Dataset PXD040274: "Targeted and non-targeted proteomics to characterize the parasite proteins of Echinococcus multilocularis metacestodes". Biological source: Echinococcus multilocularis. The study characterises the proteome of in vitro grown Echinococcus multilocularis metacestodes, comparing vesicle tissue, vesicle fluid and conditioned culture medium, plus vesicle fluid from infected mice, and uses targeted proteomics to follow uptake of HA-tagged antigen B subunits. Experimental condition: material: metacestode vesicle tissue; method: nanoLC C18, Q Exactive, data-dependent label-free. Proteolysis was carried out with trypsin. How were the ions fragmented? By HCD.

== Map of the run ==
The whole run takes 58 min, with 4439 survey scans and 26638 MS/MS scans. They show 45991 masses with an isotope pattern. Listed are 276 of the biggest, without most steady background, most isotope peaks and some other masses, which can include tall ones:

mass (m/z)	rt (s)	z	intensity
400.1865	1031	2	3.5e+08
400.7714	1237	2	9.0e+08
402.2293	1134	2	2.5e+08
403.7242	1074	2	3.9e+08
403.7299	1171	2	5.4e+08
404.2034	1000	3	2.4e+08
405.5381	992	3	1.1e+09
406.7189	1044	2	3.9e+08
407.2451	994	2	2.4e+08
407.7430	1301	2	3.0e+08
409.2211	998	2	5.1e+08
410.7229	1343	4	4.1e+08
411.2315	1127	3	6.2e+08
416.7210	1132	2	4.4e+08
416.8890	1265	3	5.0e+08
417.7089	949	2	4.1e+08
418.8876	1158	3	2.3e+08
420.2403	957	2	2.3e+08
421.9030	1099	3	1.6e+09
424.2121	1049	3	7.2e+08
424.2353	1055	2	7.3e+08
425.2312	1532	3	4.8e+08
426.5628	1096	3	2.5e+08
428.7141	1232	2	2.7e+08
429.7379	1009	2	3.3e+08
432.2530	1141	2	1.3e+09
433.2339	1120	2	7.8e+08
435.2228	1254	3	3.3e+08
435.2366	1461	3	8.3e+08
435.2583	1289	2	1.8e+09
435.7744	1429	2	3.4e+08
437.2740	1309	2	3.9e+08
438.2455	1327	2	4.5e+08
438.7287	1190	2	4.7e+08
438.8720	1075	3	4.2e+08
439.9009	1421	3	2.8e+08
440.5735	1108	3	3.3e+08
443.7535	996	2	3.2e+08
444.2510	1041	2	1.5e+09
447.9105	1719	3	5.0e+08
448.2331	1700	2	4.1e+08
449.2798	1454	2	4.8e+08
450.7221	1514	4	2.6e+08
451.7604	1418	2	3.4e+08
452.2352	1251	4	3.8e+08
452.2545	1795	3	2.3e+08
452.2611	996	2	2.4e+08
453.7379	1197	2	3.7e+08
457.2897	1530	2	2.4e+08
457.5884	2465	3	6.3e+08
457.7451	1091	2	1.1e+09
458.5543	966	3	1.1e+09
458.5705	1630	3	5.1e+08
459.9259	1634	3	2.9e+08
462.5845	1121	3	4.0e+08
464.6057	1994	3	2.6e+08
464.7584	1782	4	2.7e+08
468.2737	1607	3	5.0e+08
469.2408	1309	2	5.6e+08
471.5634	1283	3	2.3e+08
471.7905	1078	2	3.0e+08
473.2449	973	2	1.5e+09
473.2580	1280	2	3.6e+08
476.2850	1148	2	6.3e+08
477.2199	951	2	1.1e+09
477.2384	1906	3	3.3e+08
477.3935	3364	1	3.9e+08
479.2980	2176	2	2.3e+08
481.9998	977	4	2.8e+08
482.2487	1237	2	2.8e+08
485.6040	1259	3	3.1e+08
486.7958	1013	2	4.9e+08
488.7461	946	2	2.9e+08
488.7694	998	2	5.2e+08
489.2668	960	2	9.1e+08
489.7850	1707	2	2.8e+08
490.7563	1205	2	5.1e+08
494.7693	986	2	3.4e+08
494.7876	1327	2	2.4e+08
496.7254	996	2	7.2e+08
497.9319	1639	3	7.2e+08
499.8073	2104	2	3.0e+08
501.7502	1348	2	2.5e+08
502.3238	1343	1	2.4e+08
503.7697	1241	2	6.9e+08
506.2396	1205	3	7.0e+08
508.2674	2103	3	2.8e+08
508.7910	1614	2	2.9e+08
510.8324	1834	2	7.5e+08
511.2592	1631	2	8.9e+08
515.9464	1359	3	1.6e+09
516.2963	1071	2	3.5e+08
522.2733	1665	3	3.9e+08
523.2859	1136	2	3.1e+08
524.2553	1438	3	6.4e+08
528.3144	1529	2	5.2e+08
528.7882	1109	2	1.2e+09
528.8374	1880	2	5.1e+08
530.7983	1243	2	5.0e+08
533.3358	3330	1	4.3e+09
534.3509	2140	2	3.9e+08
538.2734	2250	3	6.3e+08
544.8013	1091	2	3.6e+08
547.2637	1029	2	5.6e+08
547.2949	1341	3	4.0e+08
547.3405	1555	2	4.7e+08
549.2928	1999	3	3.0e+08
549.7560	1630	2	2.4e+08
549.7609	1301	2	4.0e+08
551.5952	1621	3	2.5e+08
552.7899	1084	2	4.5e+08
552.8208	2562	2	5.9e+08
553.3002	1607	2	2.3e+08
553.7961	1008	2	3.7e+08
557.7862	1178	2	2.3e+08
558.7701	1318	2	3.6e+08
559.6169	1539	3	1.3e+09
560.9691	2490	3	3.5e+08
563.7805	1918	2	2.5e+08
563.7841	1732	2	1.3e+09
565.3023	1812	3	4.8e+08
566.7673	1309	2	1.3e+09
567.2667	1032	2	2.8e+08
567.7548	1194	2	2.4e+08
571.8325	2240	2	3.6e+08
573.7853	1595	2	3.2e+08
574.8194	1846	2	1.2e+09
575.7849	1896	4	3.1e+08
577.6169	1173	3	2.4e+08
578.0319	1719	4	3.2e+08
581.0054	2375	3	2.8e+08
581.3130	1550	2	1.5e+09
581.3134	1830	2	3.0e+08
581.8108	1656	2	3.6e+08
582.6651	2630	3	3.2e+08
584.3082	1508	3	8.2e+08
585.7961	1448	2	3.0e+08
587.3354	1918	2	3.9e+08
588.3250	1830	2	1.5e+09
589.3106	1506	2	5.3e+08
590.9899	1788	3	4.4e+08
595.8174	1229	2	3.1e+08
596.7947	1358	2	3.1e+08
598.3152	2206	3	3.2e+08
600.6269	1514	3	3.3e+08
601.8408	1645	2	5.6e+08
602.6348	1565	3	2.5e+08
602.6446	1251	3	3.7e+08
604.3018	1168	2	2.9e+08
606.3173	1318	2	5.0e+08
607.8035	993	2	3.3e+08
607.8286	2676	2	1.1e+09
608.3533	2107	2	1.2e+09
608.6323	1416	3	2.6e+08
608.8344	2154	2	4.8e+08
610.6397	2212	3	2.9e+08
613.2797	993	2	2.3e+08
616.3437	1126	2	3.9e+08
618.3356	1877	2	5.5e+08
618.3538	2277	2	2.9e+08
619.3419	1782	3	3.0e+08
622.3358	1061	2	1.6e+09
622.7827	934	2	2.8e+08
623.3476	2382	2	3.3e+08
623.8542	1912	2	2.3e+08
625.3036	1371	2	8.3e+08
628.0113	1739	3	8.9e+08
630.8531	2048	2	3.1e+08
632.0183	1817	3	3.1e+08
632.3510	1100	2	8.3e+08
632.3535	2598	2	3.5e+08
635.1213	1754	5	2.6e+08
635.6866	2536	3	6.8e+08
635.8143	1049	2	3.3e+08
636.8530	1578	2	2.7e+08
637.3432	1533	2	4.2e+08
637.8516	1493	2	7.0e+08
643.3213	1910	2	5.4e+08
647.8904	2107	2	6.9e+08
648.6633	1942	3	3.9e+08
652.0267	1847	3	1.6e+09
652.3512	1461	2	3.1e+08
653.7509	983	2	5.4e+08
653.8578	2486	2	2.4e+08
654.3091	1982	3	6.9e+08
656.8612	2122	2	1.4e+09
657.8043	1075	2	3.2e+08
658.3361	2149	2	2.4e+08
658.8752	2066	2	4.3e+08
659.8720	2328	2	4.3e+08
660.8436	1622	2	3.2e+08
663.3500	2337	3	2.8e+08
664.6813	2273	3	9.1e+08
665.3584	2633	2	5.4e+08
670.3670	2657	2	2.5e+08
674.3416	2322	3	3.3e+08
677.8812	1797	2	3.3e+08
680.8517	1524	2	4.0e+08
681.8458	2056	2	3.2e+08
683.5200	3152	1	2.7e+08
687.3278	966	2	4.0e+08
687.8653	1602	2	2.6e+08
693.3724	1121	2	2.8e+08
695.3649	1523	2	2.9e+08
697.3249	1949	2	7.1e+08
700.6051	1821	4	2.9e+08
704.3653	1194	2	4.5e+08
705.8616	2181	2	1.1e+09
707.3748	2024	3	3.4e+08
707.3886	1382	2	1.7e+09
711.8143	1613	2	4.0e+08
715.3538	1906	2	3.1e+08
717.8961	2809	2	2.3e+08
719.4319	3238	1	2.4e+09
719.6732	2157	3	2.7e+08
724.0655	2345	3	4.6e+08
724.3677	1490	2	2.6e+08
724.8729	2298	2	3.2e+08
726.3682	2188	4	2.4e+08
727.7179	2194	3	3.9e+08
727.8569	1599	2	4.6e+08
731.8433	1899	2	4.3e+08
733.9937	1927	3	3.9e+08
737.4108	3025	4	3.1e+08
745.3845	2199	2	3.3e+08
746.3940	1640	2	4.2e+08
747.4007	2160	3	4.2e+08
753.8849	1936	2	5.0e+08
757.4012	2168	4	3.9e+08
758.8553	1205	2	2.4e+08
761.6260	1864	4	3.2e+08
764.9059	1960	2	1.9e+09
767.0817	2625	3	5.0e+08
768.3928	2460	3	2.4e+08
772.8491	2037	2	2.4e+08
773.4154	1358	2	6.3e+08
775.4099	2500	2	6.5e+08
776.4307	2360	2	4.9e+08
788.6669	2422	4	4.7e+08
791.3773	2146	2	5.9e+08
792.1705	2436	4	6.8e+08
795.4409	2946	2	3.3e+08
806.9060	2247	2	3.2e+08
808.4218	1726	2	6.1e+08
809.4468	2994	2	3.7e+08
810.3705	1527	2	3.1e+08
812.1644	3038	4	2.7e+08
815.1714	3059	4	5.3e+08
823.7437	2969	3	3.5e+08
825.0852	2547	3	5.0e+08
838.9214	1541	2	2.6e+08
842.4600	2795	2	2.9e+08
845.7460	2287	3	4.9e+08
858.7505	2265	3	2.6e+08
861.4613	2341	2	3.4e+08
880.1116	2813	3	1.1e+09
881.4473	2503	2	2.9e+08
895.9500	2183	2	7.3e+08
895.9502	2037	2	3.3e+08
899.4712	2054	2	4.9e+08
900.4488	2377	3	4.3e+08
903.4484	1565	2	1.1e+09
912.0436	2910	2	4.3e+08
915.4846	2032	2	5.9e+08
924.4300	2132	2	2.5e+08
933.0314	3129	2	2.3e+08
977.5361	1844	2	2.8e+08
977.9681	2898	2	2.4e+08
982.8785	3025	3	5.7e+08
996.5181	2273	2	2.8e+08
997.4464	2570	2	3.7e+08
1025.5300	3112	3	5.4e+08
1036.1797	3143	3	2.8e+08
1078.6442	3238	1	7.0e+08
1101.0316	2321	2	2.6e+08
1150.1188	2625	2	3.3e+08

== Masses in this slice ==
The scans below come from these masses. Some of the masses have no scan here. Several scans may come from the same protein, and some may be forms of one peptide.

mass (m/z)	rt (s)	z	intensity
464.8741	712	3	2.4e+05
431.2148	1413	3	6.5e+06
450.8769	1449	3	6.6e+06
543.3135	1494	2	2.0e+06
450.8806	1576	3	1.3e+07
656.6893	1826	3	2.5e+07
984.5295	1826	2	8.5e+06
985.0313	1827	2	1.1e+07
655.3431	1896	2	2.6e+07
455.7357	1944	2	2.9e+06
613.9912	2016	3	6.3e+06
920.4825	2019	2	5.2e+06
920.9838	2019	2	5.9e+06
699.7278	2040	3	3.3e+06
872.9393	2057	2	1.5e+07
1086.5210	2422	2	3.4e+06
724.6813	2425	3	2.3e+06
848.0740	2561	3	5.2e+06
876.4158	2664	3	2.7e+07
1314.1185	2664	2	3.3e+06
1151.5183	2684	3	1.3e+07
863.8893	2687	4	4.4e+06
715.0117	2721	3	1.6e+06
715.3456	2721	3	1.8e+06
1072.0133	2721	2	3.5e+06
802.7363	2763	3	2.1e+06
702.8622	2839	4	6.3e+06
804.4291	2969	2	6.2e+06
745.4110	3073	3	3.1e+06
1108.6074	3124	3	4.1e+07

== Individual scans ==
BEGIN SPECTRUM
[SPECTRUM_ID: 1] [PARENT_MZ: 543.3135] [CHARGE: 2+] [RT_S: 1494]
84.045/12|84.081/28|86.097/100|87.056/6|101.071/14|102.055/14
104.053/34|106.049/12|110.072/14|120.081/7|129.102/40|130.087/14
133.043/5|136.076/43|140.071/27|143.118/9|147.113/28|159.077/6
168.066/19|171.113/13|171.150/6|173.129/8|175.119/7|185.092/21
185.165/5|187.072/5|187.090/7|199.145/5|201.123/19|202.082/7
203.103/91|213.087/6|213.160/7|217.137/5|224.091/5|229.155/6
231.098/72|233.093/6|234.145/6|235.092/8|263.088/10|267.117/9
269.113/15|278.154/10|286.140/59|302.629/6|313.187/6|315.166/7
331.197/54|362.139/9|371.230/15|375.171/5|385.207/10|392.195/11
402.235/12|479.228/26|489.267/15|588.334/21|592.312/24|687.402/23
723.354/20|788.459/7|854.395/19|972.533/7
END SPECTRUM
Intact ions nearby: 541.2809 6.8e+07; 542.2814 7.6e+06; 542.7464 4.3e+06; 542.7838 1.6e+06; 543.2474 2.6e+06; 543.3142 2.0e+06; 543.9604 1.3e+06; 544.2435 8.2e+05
Ranking:
1. LGDIVVSAPSK	very strong, 99%
Fragment ions:
ion	m/z
immonium L/I	86.097
b3	286.140
y3	331.197
y1-H2O	129.102
immonium K-NH3	84.081
y1	147.113
y7	687.402
y6	588.334
y5	489.267
y1-NH3	130.087
b2	171.113
y4	402.235
y4-NH3	385.207
a2	143.118
y10	972.533
y3-H2O	313.187
y2	234.145
Probable co-eluting peptide: TEMMLSNMK/2 at m/z 542.75, with b2 231.098, y2 278.154, b3 362.139, y3 392.195, y4 479.228, y5 592.312, y6 723.354, y7 854.395

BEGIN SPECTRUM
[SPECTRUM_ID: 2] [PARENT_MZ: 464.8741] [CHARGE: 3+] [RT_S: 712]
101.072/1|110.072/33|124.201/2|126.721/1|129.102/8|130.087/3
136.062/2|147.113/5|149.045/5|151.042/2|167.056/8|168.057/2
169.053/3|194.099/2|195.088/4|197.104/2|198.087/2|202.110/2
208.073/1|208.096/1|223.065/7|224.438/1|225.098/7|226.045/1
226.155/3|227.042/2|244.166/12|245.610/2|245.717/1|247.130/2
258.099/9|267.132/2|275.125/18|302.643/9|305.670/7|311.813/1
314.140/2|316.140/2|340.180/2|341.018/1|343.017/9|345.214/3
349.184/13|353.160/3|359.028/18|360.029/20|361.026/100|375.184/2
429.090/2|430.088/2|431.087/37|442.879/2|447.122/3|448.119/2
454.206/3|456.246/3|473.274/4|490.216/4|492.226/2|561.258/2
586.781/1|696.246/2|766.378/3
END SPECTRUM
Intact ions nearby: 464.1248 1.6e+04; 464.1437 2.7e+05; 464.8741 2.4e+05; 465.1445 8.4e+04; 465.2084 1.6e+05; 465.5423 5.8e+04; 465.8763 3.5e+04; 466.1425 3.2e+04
Ranking: none found

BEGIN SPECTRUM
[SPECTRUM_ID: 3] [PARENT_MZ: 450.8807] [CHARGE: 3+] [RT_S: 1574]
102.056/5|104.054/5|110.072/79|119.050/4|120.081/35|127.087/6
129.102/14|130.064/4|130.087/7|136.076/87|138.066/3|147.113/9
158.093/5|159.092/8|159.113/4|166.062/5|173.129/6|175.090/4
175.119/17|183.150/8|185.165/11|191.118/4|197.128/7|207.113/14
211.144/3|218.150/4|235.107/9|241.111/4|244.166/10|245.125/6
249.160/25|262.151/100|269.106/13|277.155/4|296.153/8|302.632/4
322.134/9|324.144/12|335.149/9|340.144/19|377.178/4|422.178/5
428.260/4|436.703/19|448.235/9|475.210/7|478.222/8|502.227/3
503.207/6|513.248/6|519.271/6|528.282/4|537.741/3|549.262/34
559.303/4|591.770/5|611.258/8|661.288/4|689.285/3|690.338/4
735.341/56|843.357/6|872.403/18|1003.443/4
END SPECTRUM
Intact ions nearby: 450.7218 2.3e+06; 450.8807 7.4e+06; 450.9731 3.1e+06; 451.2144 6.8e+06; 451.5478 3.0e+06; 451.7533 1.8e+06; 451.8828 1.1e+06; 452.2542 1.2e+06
Ranking:
1. IYAMHWATDSR	very strong, 99%
Fragment ions:
ion	m/z
y2	262.151
immonium Y	136.076
immonium H	110.072
y6	735.341
y5	549.262
a2	249.160
y7^2	436.703
int. AMH	340.144
y7	872.403
y1	175.119
int. YA-CO	207.113
int. MH	269.106
int. HW	324.144
int. YA	235.107
immonium W	159.092
int. HW-CO	296.153
y4	478.222
y2-NH3	245.125
int. YAMH	503.207
y1-NH3	158.093
immonium M	104.054
y8	1003.443
int. MH-CO	241.111
b2	277.155
y3	377.178
y9^2	537.741
y8^2	502.227

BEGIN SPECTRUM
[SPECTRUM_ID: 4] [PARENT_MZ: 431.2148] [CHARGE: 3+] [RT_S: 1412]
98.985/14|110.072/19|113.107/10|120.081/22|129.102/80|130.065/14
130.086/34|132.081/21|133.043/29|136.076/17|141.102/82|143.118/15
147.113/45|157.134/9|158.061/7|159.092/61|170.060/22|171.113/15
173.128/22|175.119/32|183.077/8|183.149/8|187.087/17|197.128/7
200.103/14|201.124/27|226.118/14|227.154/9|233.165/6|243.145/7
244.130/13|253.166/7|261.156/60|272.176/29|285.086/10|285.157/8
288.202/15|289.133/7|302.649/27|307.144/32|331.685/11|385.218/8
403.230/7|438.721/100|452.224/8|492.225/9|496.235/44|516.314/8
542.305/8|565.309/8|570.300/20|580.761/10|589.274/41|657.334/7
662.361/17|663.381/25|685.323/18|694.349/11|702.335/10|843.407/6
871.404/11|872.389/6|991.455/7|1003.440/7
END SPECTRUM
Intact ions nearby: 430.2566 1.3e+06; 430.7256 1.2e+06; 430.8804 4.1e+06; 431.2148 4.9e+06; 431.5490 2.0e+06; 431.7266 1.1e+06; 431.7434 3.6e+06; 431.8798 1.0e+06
Ranking:
1. LWDIRDGQC(cam)K with an M+1 precursor	very strong, 99%
Fragment ions:
ion	m/z
y7^2	438.721
y1-H2O	129.102
immonium W	159.092
y1	147.113
y8^2	496.235
y9^2	589.274
y1-NH3	130.086
y2	307.144
immonium C(cam)	133.043
a2	272.176
y9-NH3^2	580.761
y4	492.225
int. DIR	385.218
y8	991.455
y2-H2O	289.133

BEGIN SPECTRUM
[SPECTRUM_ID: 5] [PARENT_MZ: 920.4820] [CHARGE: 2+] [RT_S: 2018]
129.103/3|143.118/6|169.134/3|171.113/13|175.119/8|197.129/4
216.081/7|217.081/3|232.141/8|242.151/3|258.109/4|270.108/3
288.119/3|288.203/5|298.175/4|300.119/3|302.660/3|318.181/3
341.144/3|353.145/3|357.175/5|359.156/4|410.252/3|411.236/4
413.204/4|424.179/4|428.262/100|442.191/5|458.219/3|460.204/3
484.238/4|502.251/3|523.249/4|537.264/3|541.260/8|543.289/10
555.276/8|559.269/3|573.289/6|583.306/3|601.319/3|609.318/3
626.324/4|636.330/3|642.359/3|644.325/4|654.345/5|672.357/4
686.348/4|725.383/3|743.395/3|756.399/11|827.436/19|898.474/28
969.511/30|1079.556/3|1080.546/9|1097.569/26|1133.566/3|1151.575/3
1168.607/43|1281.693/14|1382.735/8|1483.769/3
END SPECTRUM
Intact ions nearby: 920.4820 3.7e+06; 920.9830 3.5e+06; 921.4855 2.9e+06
Ranking:
1. VAADTTLAQAAANVDPVGR	very strong, 99%
Fragment ions:
ion	m/z
y4	428.262
y12	1168.607
y10	969.511
y9	898.474
y11	1097.569
y8	827.436
y13	1281.693
b2	171.113
y7	756.399
y5	543.289
y11-NH3	1080.546
y2	232.141
y1	175.119
y14	1382.735
b6-H2O	541.260
a2	143.118
b7-H2O	654.345
b4	357.175
y4-NH3	411.236
int. AAD	258.109
b7	672.357
int. PV	197.129
int. AADT	359.156
y6	642.359
b3	242.151
b5	458.219
y4-H2O	410.252
int. DT	217.081
b6	559.269
b8	743.395
b8-H2O	725.383
int. ADT	288.119
y11-H2O	1079.556
int. ADT-H2O	270.108
y12-NH3	1151.575
int. PV-CO	169.134

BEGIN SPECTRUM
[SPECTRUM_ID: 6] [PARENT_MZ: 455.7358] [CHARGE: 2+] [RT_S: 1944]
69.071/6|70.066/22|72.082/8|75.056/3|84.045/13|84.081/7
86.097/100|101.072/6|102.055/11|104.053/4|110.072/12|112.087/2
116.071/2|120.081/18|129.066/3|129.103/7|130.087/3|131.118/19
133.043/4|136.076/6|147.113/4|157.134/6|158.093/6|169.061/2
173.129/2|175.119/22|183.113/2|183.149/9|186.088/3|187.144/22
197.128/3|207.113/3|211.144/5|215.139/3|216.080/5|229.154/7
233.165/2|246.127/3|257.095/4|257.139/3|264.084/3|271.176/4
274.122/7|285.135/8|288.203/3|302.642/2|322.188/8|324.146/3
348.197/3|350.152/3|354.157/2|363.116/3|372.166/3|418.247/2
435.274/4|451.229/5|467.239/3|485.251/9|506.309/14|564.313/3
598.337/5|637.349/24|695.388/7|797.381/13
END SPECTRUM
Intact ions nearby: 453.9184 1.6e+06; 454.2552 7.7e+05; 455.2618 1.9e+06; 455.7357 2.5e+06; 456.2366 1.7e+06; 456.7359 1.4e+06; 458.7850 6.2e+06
Ranking:
1. IC(cam)MAFLR	very strong, 99%
Fragment ions:
ion	m/z
immonium L/I	86.097
y5	637.349
y1	175.119
immonium F	120.081
y4	506.309
y6	797.381
b2	274.122
y1-NH3	158.093
immonium C(cam)	133.043
immonium M	104.053
y2-NH3	271.176
y3	435.274
int. MAF	350.152
int. C(cam)MA	363.116
a2	246.127
y2	288.203
y3-NH3	418.247
immonium R-NH3	112.087

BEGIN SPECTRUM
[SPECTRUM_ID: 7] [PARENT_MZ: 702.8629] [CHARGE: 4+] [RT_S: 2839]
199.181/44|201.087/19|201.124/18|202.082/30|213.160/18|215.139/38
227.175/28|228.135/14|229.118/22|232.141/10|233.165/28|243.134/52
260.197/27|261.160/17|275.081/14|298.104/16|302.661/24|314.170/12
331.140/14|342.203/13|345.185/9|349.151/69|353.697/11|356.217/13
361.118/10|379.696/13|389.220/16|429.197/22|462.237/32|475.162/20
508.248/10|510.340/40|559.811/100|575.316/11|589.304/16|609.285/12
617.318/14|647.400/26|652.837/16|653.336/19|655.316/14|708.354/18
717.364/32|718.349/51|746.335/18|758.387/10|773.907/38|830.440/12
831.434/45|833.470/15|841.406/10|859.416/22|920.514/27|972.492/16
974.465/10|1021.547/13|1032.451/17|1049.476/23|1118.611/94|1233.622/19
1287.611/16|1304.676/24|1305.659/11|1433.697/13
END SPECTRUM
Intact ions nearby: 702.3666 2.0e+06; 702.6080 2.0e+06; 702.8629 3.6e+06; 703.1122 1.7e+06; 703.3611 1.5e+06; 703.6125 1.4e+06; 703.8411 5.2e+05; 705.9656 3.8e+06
Ranking:
1. NSFLLNC(cam)AEVLLEADPTSWHHIIK with an M+1 precursor	very strong, 99%
Fragment ions:
ion	m/z
y9^2	559.811
y9	1118.611
b3	349.151
int. LE	243.134
int. LL-CO	199.181
y4	510.340
int. LE-CO	215.139
y13^2	773.907
y12^2	717.364
b4	462.237
b2	202.082
int. FL-CO	233.165
int. LL	227.175
y2	260.197
y7	920.514
y5	647.400
y11	1304.676
b9	1049.476
int. EV	229.118
int. LEAD	429.197
int. NC(cam)AE	475.162
int. AE	201.087
y10	1233.622
y11^2 isotope	653.336
y12-H2O^2	708.354
int. EV-CO	201.124
int. VL	213.160
int. PTSWHH	746.335
b9-NH3	1032.451
int. FL	261.160
y11^2	652.837
y6	833.470
int. NC(cam)	275.081
b3-H2O	331.140
int. LN	228.135
y10^2	617.318
int. EVL	342.203
y8	1021.547
int. LLE	356.217
y12	1433.697
int. LEA	314.170
y14^2	830.440
b5	575.316
int. C(cam)AE	361.118

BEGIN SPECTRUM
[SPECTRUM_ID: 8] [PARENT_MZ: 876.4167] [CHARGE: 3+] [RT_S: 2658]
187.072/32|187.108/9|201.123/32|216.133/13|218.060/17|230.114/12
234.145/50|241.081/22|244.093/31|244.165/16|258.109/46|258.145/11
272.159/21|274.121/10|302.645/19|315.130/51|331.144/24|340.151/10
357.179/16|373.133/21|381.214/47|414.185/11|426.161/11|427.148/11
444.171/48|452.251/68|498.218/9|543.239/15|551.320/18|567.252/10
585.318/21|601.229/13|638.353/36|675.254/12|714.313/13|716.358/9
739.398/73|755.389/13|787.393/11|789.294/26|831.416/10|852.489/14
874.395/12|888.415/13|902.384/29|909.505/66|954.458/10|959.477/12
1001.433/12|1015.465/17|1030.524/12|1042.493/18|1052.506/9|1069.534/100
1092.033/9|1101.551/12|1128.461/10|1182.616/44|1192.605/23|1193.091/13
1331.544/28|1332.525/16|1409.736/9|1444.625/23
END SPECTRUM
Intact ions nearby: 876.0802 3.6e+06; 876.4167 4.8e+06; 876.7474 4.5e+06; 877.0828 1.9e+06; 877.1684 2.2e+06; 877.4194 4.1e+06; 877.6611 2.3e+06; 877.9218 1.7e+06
Ranking:
1. ADQEVGMFSHDNIIC(cam)GITSVAFSK with an M+1 precursor	very strong, 99%
Fragment ions:
ion	m/z
y10	1069.534
y7	739.398
y4	452.251
y9	909.505
b3	315.130
y2	234.145
b4	444.171
y3	381.214
int. QE	258.109
y11	1182.616
y6	638.353
b2	187.072
int. DQ	244.093
b12	1331.544
int. IC(cam)G	331.144
b13	1444.625
int. DQE	373.133
int. GIT	272.159
y19^2	1042.493
y5	551.320
int. C(cam)G	218.060
int. QEV	357.179
b5	543.239
y8	852.489
y2-H2O	216.133
int. QE-CO	230.114
int. SVA	258.145
b4-NH3	427.148
b4-H2O	426.161
int. IC(cam)	274.121
y15^2	831.416
y13	1409.736
y10-NH3	1052.506
int. SV	187.108
y20^2	1092.033

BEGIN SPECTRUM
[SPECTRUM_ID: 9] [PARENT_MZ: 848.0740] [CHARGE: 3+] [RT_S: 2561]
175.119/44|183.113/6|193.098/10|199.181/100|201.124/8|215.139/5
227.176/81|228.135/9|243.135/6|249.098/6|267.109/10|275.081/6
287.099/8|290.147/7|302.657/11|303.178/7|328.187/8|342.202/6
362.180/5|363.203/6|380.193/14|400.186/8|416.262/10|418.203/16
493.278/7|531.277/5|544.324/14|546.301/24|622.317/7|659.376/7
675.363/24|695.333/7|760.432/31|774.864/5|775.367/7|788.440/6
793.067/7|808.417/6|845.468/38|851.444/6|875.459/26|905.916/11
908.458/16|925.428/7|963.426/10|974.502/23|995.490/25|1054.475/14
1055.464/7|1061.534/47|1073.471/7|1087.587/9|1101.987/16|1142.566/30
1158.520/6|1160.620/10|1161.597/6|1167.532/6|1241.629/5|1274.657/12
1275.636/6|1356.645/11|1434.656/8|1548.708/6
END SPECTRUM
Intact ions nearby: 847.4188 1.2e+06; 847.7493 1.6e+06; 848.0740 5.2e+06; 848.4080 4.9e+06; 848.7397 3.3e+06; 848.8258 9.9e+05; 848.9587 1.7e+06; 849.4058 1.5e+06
Ranking:
1. LLLGGYDDFNC(cam)NVWDTLKQDR	very strong, 99%
Fragment ions:
ion	m/z
a2	199.181
b2	227.176
y8	1061.534
y1	175.119
y6	760.432
y7	875.459
y4	546.301
y3	418.203
y18^2	1101.987
b18-NH3^2	1054.475
y10	1274.657
y14^2	905.916
y15^2	963.426
y9	1160.620
int. LGG	228.135
y11	1434.656
y3-H2O	400.186
y2	290.147
y5	659.376
y17^2	1073.471
y12^2 isotope	775.367
y19^2	1158.520
int. NC(cam)	275.081
y12	1548.708
int. TL	215.139
y8^2	531.277
y12^2	774.864
Probable co-eluting peptide: EHLIESTDELGNDLEGIMQLQR/3 at m/z 847.42, with b2 267.109, y2 303.178, b3 380.193, y3 416.262, b4 493.278, y4 544.324, b5 622.317, y5 675.363, y6 788.440, y7 845.468, b8 925.428, y9 1087.587

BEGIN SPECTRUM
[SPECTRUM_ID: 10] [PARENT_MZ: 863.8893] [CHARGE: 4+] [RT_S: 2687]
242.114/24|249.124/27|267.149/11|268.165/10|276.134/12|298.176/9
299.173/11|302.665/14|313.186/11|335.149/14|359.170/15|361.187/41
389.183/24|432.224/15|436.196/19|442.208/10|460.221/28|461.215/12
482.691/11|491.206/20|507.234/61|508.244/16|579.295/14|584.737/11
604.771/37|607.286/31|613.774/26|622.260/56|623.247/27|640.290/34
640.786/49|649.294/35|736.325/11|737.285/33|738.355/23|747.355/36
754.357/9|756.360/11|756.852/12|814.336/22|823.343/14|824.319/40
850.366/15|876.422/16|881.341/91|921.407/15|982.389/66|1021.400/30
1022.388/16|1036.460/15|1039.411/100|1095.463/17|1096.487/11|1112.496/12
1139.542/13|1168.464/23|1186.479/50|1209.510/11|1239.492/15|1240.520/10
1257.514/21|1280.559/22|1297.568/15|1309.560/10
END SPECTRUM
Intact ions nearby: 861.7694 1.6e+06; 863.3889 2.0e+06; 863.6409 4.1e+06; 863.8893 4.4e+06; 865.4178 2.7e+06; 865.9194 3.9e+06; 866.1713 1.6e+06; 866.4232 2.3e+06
Ranking:
1. QTFPGHESDINAITFFPSGFAFGTGSDDATC(cam)R with an M+2 precursor	very strong, 99%
Fragment ions:
ion	m/z
y10	1039.411
y8	881.341
y9	982.389
y4	507.234
y5	622.260
y11	1186.479
b12-NH3^2	640.786
y7	824.319
b11-H2O^2	604.771
b14-H2O^2	747.355
b12^2	649.294
b12-H2O^2	640.290
y6	737.285
int. PSGFAF	607.286
y10-H2O	1021.400
int. PSGFA	460.221
int. TF	249.124
b11^2	613.774
int. FPSG	389.183
int. PSG	242.114
y11-H2O	1168.464
y16-H2O^2	814.336
b12-NH3	1280.559
y12	1257.514
b9-H2O^2	491.206
y3	436.196
b10-NH3	1095.463
y10-NH3	1022.388
b3-H2O	359.170
b12	1297.568
y16^2	823.343
y2	335.149
int. GFA	276.134
b10	1112.496
b11-NH3	1209.510
int. INA	299.173
y11-H2O^2	584.737
b14^2	756.360
y9-H2O^2	482.691

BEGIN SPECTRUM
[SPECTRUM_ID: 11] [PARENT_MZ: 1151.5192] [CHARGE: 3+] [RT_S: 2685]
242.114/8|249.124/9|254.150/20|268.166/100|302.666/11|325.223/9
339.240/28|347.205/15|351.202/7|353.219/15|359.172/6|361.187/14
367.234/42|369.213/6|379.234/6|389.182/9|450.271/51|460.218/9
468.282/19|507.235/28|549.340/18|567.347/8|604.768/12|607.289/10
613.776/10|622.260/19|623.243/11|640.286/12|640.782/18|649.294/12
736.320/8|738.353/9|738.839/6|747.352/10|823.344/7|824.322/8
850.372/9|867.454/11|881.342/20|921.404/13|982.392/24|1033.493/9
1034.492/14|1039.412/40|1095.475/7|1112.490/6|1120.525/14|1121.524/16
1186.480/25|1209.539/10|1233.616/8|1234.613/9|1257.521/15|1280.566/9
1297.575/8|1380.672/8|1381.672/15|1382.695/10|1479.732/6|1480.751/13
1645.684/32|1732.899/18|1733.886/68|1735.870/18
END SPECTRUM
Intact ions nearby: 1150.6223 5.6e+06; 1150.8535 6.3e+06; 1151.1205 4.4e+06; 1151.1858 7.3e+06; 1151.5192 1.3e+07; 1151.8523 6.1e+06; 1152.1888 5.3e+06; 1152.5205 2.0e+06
Ranking:
1. QTFPGHESDINAITFFPSGFAFGTGSDDATC(cam)R with an M+2 precursor	strong, 90%
Fragment ions:
ion	m/z
y10	1039.412
y16	1645.684
y4	507.235
y11	1186.480
y9	982.392
y8	881.342
y5	622.260
b12-NH3^2	640.782
y12	1257.521
b12-H2O^2	640.286
b11-H2O^2	604.768
b12^2	649.294
int. PGHESD	623.243
int. PSGFAF	607.289
b14-H2O^2	747.352
b11^2	613.776
int. FPSG	389.182
b12-NH3	1280.566
int. PSGFA	460.218
y7	824.322
b12	1297.575
int. PSG	242.114
b10-NH3	1095.475
y16^2	823.344
b3-H2O	359.172
b10	1112.490

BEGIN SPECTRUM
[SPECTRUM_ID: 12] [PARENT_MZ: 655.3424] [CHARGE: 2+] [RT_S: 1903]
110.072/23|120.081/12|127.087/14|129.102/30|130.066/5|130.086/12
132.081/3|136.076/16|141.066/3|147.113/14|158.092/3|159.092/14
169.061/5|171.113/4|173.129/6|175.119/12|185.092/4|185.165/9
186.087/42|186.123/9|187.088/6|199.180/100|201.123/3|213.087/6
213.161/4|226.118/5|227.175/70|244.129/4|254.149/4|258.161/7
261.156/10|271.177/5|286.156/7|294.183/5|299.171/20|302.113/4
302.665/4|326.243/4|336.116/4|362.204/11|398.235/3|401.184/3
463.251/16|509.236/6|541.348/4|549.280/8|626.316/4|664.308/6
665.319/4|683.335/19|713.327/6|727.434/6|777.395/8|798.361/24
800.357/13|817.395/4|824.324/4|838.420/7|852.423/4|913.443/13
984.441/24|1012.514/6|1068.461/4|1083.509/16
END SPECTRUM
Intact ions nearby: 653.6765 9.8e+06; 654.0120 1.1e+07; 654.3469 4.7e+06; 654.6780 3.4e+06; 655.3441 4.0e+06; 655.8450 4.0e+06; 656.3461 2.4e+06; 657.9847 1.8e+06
Ranking:
1. LIVWDGYTTNK	very strong, 99%
Fragment ions:
ion	m/z
a2	199.180
b2	227.175
y1-H2O	129.102
y7	798.361
y8	984.441
y6	683.335
y4	463.251
y9	1083.509
immonium Y	136.076
y1	147.113
immonium W	159.092
y1-NH3	130.086
y3	362.204
y2	261.156
int. IV-CO	185.165
int. VW-CO	258.161
int. VW	286.156
y6-H2O	665.319
int. IV	213.161
int. DGY	336.116
y5	626.316
b3	326.243
y2-NH3	244.129
int. WD	302.113
int. VWD	401.184

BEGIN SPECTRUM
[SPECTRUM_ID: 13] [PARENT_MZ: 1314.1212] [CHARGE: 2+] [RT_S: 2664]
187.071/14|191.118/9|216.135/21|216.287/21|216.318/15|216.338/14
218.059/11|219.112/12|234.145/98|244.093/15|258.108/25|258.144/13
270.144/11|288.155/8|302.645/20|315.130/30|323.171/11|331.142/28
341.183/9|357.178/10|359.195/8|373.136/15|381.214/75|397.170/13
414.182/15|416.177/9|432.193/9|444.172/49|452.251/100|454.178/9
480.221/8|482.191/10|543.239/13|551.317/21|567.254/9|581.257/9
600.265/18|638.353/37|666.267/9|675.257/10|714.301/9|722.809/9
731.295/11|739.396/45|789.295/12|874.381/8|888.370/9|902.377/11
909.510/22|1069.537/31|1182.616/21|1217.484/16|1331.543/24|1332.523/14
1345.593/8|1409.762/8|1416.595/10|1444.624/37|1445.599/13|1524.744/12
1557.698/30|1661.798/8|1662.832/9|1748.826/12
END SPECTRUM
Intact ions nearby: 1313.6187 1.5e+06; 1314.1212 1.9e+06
Ranking:
1. ADQEVGMFSHDNIIC(cam)GITSVAFSK with an M+1 precursor	very strong, 99%
Fragment ions:
ion	m/z
y4	452.251
y2	234.145
y3	381.214
b4	444.172
y7	739.396
b13	1444.624
y6	638.353
y10	1069.537
b14	1557.698
b3	315.130
int. IC(cam)G	331.142
int. QE	258.108
b12	1331.543
y9	909.510
y2-H2O	216.135
y11	1182.616
y5	551.317
b6	600.265
b11	1217.484
int. DQE	373.136
int. DQ	244.093
b2	187.071
b5	543.239
int. SVA	258.144
int. AF	219.112
int. C(cam)G	218.059
int. TSV-H2O	270.144
b7	731.295
int. QEV	357.178
int. AF-CO	191.118
b13^2	722.809
b13-NH3^2	714.301
int. C(cam)GIT	432.193
a4	416.177
b12^2	666.267
int. GITS	359.195
int. TSV	288.155
y13	1409.762
int. HDNI	480.221

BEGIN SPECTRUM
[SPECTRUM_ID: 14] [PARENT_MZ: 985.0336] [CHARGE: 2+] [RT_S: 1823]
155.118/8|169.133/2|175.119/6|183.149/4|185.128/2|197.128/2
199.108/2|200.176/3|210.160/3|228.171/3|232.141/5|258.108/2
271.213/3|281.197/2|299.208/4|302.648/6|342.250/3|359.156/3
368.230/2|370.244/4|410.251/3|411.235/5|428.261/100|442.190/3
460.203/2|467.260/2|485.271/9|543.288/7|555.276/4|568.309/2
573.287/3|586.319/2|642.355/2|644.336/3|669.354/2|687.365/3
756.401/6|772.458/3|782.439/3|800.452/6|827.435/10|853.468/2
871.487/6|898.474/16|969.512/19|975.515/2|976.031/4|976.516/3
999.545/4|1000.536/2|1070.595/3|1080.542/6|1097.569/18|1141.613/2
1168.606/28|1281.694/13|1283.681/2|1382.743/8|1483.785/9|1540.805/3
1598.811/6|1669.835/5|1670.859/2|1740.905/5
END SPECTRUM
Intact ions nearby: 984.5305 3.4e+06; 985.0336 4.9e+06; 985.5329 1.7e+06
Ranking:
1. KVAADTTLAQAAANVDPVGR with an M+1 precursor	very strong, 99%
Fragment ions:
ion	m/z
y4	428.261
y12	1168.606
y10	969.512
y11	1097.569
y9	898.474
y13	1281.694
y8	827.435
y15	1483.785
b5	485.271
y14	1382.743
y5	543.288
b8	800.452
y7	756.401
y16	1598.811
y1	175.119
y11-NH3	1080.542
b9	871.487
y2	232.141
y17	1669.835
y4-NH3	411.235
b10	999.545
b4	370.244
b3	299.208
b7	687.365
b16	1540.805
a3	271.213
y4-H2O	410.251
int. AADT	359.156
b2	228.171
a4	342.250
b2-H2O	210.160
a8	772.458
a2	200.176
b8-H2O	782.439
b5-H2O	467.260
y6	642.355
b6-H2O	568.309
b3-H2O	281.197
int. AAD	258.108
int. PV-CO	169.133
b7-H2O	669.354
b12	1141.613
int. PV	197.128
b6	586.319
prec-H2O^2	975.515
int. LA	185.128

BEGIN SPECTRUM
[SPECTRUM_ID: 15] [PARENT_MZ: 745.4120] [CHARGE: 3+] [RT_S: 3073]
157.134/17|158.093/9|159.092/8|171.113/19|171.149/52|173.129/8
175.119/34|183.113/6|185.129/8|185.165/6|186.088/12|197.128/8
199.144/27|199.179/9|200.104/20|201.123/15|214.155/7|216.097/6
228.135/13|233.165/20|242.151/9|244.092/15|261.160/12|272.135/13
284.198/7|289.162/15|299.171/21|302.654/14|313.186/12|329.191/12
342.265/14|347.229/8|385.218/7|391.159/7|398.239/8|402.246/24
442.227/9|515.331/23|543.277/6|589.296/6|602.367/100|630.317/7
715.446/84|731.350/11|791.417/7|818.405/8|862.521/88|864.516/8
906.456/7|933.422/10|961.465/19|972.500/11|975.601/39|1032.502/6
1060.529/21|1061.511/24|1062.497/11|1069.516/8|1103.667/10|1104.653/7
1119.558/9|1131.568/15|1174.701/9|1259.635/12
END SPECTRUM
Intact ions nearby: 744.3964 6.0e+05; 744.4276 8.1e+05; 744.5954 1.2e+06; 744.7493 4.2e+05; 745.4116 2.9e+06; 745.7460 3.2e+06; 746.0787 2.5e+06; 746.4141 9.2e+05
Ranking:
1. VVNEFKDEVAQLFISILNR	very strong, 99%
Fragment ions:
ion	m/z
y5	602.367
y7	862.521
y6	715.446
a2	171.149
y8	975.601
y1	175.119
b2	199.144
y3	402.246
y4	515.331
b9	1060.529
int. VAQ	299.171
int. AQ	200.104
int. LF-CO	233.165
b8	961.465
int. IS	201.123
int. NE	244.092
y2	289.162
b10	1131.568
int. LN	228.135
y2-NH3	272.135
b11	1259.635
b3	313.186
int. LF	261.160
y9	1103.667
b4	442.227
int. QL	242.151
y1-NH3	158.093
y10	1174.701
int. IS-CO	173.129
int. QL-CO	214.155
int. NEF	391.159
b11^2	630.317
y3-NH3	385.218
int. NE-CO	216.097
int. IS-H2O	183.113
b5	589.296
Probable co-eluting peptide: GLLNAIVINEKYDAMEISLK/3 at m/z 745.41, with b2 171.113, b3 284.198, y3 347.229, b4 398.239, y8 906.456

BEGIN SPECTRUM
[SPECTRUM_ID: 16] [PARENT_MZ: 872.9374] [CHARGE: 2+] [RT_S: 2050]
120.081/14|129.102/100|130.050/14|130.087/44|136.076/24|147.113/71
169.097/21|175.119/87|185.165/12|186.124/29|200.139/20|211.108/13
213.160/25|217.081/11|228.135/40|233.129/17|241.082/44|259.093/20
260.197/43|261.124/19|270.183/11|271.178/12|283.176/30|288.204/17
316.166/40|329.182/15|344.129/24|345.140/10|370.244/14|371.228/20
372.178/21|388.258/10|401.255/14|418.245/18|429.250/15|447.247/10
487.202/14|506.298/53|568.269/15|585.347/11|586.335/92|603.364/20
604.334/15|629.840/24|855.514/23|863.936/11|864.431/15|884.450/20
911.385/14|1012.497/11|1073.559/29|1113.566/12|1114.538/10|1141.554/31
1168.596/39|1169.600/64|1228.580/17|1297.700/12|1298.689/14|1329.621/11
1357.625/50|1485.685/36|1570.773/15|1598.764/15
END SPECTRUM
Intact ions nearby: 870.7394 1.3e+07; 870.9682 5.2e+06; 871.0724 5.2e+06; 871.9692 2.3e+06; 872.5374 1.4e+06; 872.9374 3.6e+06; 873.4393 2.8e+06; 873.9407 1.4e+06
Ranking:
1. (ac)-SELDQLRQESEQLK	very strong, 99%
Fragment ions:
ion	m/z
y1-H2O	129.102
y1	147.113
b11	1357.625
y1-NH3	130.087
b2-H2O	241.082
y2	260.197
b12	1485.685
b9	1141.554
y10^2	629.840
b3	372.178
b2	259.093
y3-NH3	371.228
b7	884.450
b10	1228.580
prec-NH3^2	864.431
a13	1570.773
y5	604.334
b13	1598.764
y3-H2O	370.244
b1	130.050
b4	487.202
prec-H2O^2	863.936
a11	1329.621
b8	1012.497
y3	388.258
int. QES	345.140

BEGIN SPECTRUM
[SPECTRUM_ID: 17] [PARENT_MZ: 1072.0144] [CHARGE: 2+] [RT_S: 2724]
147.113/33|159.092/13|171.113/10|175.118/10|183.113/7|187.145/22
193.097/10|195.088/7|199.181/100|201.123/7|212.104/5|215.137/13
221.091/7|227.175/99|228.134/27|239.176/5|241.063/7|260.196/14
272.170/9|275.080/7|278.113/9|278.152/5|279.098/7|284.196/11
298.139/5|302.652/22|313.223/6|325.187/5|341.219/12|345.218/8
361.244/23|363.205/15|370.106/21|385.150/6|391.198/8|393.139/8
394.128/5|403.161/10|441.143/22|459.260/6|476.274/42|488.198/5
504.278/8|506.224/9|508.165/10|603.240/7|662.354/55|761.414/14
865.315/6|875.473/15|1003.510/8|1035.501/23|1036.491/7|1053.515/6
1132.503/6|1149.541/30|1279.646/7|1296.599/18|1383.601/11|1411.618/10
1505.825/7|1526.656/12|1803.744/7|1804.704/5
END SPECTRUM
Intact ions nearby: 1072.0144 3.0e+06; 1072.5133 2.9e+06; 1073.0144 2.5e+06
Against scan 9, this peptide measures about 399.19 Da lighter. The peaks in common include scan 9's b2. Moved by the same mass: scan 9's y4 to 147.113 (y1 here), y5 to 260.196 (y2 here), y6 to 361.244 (y3 here), y7 to 476.274 (y4 here), y8 to 662.354 (y5 here).
Ranking:
1. LLLGGYDDFNC(cam)NVWDTLK	very strong, 99%
Fragment ions:
ion	m/z
a2	199.181
b2	227.175
y5	662.354
y4	476.274
y1	147.113
y9	1149.541
int. LGG	228.134
y3	361.244
y8	1035.501
int. TL-CO	187.145
y10	1296.599
y7	875.473
y2	260.196
y6	761.414
immonium W	159.092
int. TL	215.137
y12	1526.656
int. LLGG	341.219
int. LLG	284.196
int. LG	171.113
y11	1411.618
int. WDT	403.161
int. GY-CO	193.097
int. GGY	278.113
int. LGGY	391.198
int. GGYD	393.139
int. GY	221.091
int. YD	279.098
y15	1803.744
int. NC(cam)	275.080
y9-NH3	1132.503
int. WDT-H2O	385.150

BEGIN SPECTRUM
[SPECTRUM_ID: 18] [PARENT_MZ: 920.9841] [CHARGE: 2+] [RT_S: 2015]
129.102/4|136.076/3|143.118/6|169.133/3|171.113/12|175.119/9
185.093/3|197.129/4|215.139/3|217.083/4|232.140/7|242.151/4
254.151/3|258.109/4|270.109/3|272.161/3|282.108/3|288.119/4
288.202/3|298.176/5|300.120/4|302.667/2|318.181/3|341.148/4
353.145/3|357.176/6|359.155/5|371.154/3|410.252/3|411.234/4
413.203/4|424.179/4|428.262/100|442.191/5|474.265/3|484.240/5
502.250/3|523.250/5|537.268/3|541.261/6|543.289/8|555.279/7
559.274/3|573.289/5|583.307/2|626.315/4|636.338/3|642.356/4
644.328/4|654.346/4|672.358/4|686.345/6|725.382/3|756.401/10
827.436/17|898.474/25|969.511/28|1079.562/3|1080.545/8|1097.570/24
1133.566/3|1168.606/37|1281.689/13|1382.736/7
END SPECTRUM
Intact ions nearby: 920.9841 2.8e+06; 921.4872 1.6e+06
Ranking:
1. VAADTTLAQAAANVDPVGR with an M+1 precursor	very strong, 99%
Fragment ions:
ion	m/z
y4	428.262
y12	1168.606
y10	969.511
y9	898.474
y11	1097.570
y8	827.436
y13	1281.689
b2	171.113
y7	756.401
y1	175.119
y5	543.289
y11-NH3	1080.545
y2	232.140
y14	1382.736
a2	143.118
b6-H2O	541.261
b4	357.176
int. AADT	359.155
b7-H2O	654.346
int. AAD	258.109
int. PV	197.129
y4-NH3	411.234
int. ADT	288.119
y6	642.356
int. DT	217.083
b3	242.151
b7	672.358
int. ADT-H2O	270.109
y11-H2O	1079.562
y4-H2O	410.252
b8-H2O	725.382
int. PVG	254.151
int. TL	215.139
int. PV-CO	169.133
b6	559.274

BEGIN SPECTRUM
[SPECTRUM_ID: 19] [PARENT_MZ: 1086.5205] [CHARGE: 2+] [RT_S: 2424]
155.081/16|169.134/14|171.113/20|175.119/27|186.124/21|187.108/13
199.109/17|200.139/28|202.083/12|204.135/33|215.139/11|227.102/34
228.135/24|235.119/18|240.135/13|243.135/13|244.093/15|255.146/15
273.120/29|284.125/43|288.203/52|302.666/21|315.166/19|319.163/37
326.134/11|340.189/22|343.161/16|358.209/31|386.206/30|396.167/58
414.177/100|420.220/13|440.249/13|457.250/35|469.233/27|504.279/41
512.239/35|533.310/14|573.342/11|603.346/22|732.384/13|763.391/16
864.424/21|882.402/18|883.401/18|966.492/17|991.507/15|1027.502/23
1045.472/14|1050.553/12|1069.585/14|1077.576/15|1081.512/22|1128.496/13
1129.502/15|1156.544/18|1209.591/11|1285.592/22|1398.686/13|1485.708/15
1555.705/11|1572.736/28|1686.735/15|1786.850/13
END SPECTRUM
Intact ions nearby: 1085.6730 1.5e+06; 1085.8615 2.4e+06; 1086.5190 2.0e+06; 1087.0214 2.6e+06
Ranking:
1. ASVQDVSSLEEYTTELTSGR	very strong, 99%
Fragment ions:
ion	m/z
a4	358.209
b4	386.206
y14	1572.736
y1	175.119
y9	1027.502
y11	1285.592
y10	1156.544
y7	763.391
b11-NH3 isotope	1129.502
y13	1485.708
y5	533.310
y12	1398.686
y16	1786.850
y4	420.220
b11-NH3	1128.496
b3-H2O	240.135
y14-NH3	1555.705

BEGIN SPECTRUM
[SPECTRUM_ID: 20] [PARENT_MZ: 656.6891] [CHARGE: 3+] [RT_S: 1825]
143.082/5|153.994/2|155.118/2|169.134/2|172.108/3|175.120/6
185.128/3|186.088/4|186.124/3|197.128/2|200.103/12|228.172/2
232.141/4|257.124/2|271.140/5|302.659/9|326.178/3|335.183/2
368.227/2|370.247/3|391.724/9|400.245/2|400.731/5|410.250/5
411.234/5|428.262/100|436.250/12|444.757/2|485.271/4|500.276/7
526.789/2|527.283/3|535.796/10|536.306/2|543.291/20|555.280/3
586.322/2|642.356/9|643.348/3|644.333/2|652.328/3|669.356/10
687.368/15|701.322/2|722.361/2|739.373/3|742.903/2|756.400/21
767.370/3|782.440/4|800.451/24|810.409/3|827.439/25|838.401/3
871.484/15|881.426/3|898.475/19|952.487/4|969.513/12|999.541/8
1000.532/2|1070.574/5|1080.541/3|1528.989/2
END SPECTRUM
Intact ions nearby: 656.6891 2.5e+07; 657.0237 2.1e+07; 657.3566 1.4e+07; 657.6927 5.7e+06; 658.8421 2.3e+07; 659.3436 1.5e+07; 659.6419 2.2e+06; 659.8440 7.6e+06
Relative to scan 5, the neutral mass is about 128.10 Da heavier. Recurring here: scan 5's y2, y4, y5, y6, y7, y8, y9 and y10. Shifted by that mass: scan 5's b3 to 370.247 (b4 here), b4 to 485.271 (b5 here), b5 to 586.322 (b6 here), b6 to 687.368 (b7 here), b7 to 800.451 (b8 here).
Ranking:
1. KVAADTTLAQAAANVDPVGR	very strong, 99%
Fragment ions:
ion	m/z
y4	428.262
y8	827.439
b8	800.451
y7	756.400
y5	543.291
y9	898.475
b7	687.368
b9	871.484
int. AQ	200.103
b9^2	436.250
y10	969.513
b11^2	535.796
b7-H2O	669.356
b8-H2O^2	391.724
y6	642.356
b10	999.541
b10^2	500.276
y1	175.120
y4-NH3	411.234
b8^2	400.731
int. AQA	271.140
b11	1070.574
y4-H2O	410.250
int. AA	143.082
y2	232.141
b8-H2O	782.440
int. AN	186.088
b5	485.271
y10-NH3	952.487
y7-NH3	739.373
y8-NH3	810.409
b11-NH3^2	527.283
b4	370.247
y11-NH3	1080.541
int. AQ-CO	172.108
int. LA	185.128
int. PV-CO	169.134
int. PV	197.128
b11-H2O^2	526.789
b6	586.322
b7-H2O^2	335.183
int. AAN	257.124
b2	228.172

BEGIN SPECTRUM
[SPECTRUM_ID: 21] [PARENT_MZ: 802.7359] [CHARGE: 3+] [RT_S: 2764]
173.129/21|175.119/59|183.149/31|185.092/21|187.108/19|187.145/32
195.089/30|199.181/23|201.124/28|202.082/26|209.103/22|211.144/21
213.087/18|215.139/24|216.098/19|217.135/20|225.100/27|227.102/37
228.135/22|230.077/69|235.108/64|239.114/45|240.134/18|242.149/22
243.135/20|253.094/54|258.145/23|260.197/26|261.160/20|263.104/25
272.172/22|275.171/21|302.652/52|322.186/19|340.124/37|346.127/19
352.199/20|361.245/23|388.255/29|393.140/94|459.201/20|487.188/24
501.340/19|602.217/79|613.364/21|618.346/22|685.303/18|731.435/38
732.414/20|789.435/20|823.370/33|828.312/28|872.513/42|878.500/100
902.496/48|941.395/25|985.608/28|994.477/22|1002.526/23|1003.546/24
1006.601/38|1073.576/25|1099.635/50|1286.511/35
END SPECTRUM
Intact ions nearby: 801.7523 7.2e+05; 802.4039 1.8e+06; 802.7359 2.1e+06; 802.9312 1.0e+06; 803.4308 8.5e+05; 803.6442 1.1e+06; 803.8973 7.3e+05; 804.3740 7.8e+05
Ranking:
1. DFSHDPELTEDLKFLQETLK with an M+1 precursor	very strong, 99%
Fragment ions:
ion	m/z
y7	878.500
b5	602.217
a2	235.108
y15^2	902.496
y8	1006.601
y6	731.435
int. SHD	340.124
b11	1286.511
b7	828.312
y2	260.197
b8	941.395
b2	263.104
b4	487.188
y3	361.245
y5	618.346
y13^2	789.435
a4	459.201
int. TED	346.127
int. PELTED	685.303

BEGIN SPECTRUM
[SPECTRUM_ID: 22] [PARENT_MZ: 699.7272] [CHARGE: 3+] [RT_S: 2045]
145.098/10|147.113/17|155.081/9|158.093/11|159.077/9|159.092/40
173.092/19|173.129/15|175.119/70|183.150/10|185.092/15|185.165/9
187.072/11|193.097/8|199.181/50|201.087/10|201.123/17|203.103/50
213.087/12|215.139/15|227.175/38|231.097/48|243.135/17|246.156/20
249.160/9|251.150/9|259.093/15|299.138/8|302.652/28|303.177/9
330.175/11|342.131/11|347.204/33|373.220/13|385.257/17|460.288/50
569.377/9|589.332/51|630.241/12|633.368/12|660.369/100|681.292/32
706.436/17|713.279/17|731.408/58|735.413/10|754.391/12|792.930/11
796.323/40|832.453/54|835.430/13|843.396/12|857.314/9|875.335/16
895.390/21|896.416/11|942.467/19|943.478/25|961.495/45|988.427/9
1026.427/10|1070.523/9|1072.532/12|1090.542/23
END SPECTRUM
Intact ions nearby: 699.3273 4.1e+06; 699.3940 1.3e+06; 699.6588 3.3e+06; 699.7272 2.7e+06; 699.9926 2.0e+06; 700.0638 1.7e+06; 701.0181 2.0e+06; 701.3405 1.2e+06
Ranking:
1. LIVWDGYTTNKVHAIPLR with an M+1 precursor	strong, 90%
Fragment ions:
ion	m/z
y1	175.119
a2	199.181
immonium W	159.092
b2	227.175
y6	706.436
y3	385.257
y14^2	792.930
y1-NH3	158.093
y13^2	735.413
y5	569.377

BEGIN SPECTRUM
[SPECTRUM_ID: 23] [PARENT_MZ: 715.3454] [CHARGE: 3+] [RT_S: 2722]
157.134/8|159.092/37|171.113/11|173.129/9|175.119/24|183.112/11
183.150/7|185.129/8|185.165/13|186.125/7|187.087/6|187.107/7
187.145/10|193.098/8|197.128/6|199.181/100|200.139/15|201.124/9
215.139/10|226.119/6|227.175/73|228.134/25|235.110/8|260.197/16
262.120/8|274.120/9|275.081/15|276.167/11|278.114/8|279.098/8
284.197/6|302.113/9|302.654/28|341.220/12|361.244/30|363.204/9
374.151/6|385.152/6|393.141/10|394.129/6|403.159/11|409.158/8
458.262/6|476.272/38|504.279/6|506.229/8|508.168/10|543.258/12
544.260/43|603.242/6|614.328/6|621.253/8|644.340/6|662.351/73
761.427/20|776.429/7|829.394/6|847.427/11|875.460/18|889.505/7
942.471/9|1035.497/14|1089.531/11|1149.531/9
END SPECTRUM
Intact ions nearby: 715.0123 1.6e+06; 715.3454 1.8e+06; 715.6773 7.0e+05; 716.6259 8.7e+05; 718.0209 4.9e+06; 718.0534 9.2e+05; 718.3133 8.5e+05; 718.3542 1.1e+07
Ranking:
1. LLLGGYDDFNC(cam)NVWDTLK with an M+1 precursor	very strong, 99%
Fragment ions:
ion	m/z
a2	199.181
b2	227.175
y5	662.351
y4	476.272
immonium W	159.092
y3	361.244
int. LGG	228.134
y6	761.427
y7	875.460
y2	260.197
int. NC(cam)	275.081
y8	1035.497
int. LLGG	341.220
b8	847.427
int. WDT	403.159
int. LG	171.113
int. TL	215.139
int. GGYD	393.141
int. TL-CO	187.145
int. WD	302.113
y9	1149.531
int. WD-CO	274.120
int. YD	279.098
int. GGY	278.114
int. FN	262.120
y4-H2O	458.262
int. TL-H2O	197.128
y5-H2O	644.340
int. WDT-H2O	385.152
int. C(cam)NV	374.151
int. LLG	284.197

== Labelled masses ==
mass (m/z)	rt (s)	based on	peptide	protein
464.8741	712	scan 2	not assigned	-
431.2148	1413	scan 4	LWDIRDGQC(cam)K with an M+1 precursor	Guanine nucleotide-binding protein subunit beta (A0A087W0Z5)
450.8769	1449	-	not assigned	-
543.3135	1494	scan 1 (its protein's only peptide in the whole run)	LGDIVVSAPSK	Expressed conserved protein (A0A087VYK5) (rests on one peptide)
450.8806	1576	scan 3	IYAMHWATDSR	Guanine nucleotide-binding protein subunit beta (A0A087W0Z5)
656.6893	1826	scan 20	KVAADTTLAQAAANVDPVGR	Guanine nucleotide-binding protein subunit beta (A0A087W0Z5)
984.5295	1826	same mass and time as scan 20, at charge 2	KVAADTTLAQAAANVDPVGR	Guanine nucleotide-binding protein subunit beta (A0A087W0Z5)
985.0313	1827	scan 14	KVAADTTLAQAAANVDPVGR with an M+1 precursor	Guanine nucleotide-binding protein subunit beta (A0A087W0Z5)
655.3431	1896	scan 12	LIVWDGYTTNK	Guanine nucleotide-binding protein subunit beta (A0A087W0Z5)
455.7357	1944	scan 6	IC(cam)MAFLR	V-type proton ATPase subunit H (A0A068Y1I8)
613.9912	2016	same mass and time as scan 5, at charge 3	VAADTTLAQAAANVDPVGR	Guanine nucleotide-binding protein subunit beta (A0A087W0Z5)
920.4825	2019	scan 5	VAADTTLAQAAANVDPVGR	Guanine nucleotide-binding protein subunit beta (A0A087W0Z5)
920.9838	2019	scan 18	VAADTTLAQAAANVDPVGR with an M+1 precursor	Guanine nucleotide-binding protein subunit beta (A0A087W0Z5)
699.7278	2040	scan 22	LIVWDGYTTNKVHAIPLR with an M+1 precursor	Guanine nucleotide-binding protein subunit beta (A0A087W0Z5)
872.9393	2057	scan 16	(ac)-SELDQLRQESEQLK	Guanine nucleotide-binding protein subunit beta (A0A087W0Z5)
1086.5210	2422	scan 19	ASVQDVSSLEEYTTELTSGR	V-type proton ATPase subunit H (A0A068Y1I8)
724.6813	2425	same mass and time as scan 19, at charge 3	ASVQDVSSLEEYTTELTSGR	V-type proton ATPase subunit H (A0A068Y1I8)
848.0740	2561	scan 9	LLLGGYDDFNC(cam)NVWDTLKQDR	Guanine nucleotide-binding protein subunit beta (A0A087W0Z5)
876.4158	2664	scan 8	ADQEVGMFSHDNIIC(cam)GITSVAFSK with an M+1 precursor	Guanine nucleotide-binding protein subunit beta (A0A087W0Z5)
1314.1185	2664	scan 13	ADQEVGMFSHDNIIC(cam)GITSVAFSK with an M+1 precursor	Guanine nucleotide-binding protein subunit beta (A0A087W0Z5)
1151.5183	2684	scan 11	QTFPGHESDINAITFFPSGFAFGTGSDDATC(cam)R with an M+2 precursor	Guanine nucleotide-binding protein subunit beta (A0A087W0Z5)
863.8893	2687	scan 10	QTFPGHESDINAITFFPSGFAFGTGSDDATC(cam)R with an M+2 precursor	Guanine nucleotide-binding protein subunit beta (A0A087W0Z5)
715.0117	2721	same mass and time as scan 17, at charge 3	LLLGGYDDFNC(cam)NVWDTLK	Guanine nucleotide-binding protein subunit beta (A0A087W0Z5)
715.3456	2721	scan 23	LLLGGYDDFNC(cam)NVWDTLK with an M+1 precursor	Guanine nucleotide-binding protein subunit beta (A0A087W0Z5)
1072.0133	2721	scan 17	LLLGGYDDFNC(cam)NVWDTLK	Guanine nucleotide-binding protein subunit beta (A0A087W0Z5)
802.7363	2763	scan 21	DFSHDPELTEDLKFLQETLK with an M+1 precursor	V-type proton ATPase subunit H (A0A068Y1I8)
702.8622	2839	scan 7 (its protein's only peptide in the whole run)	NSFLLNC(cam)AEVLLEADPTSWHHIIK with an M+1 precursor	Expressed conserved protein (A0A087VYK5) (rests on one peptide)
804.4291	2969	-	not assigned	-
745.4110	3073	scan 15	VVNEFKDEVAQLFISILNR	V-type proton ATPase subunit H (A0A068Y1I8)
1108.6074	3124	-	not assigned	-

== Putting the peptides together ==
- Scans 1 and 7: 2 peptides of Expressed conserved protein (EmuJ_000104200, A0A087VYK5). These scans cover residues 360-370 and 422-445 of its 599 residues.
- Scans 3, 4, 5, 8, 9, 10, 11, 12, 13, 14, 16, 17, 18, 20, 22 and 23: 11 peptides of Guanine nucleotide-binding protein subunit beta (EmuJ_000200300, A0A087W0Z5). These scans cover residues 2-15, 23-42, 58-68, 79-96, 210-251, 257-280 and 284-304 of its 340 residues.
- Scans 6, 15, 19 and 21: 4 peptides of V-type proton ATPase subunit H (EmuJ_000339600, A0A068Y1I8). These scans cover residues 72-90, 275-281 and 316-355 of its 481 residues.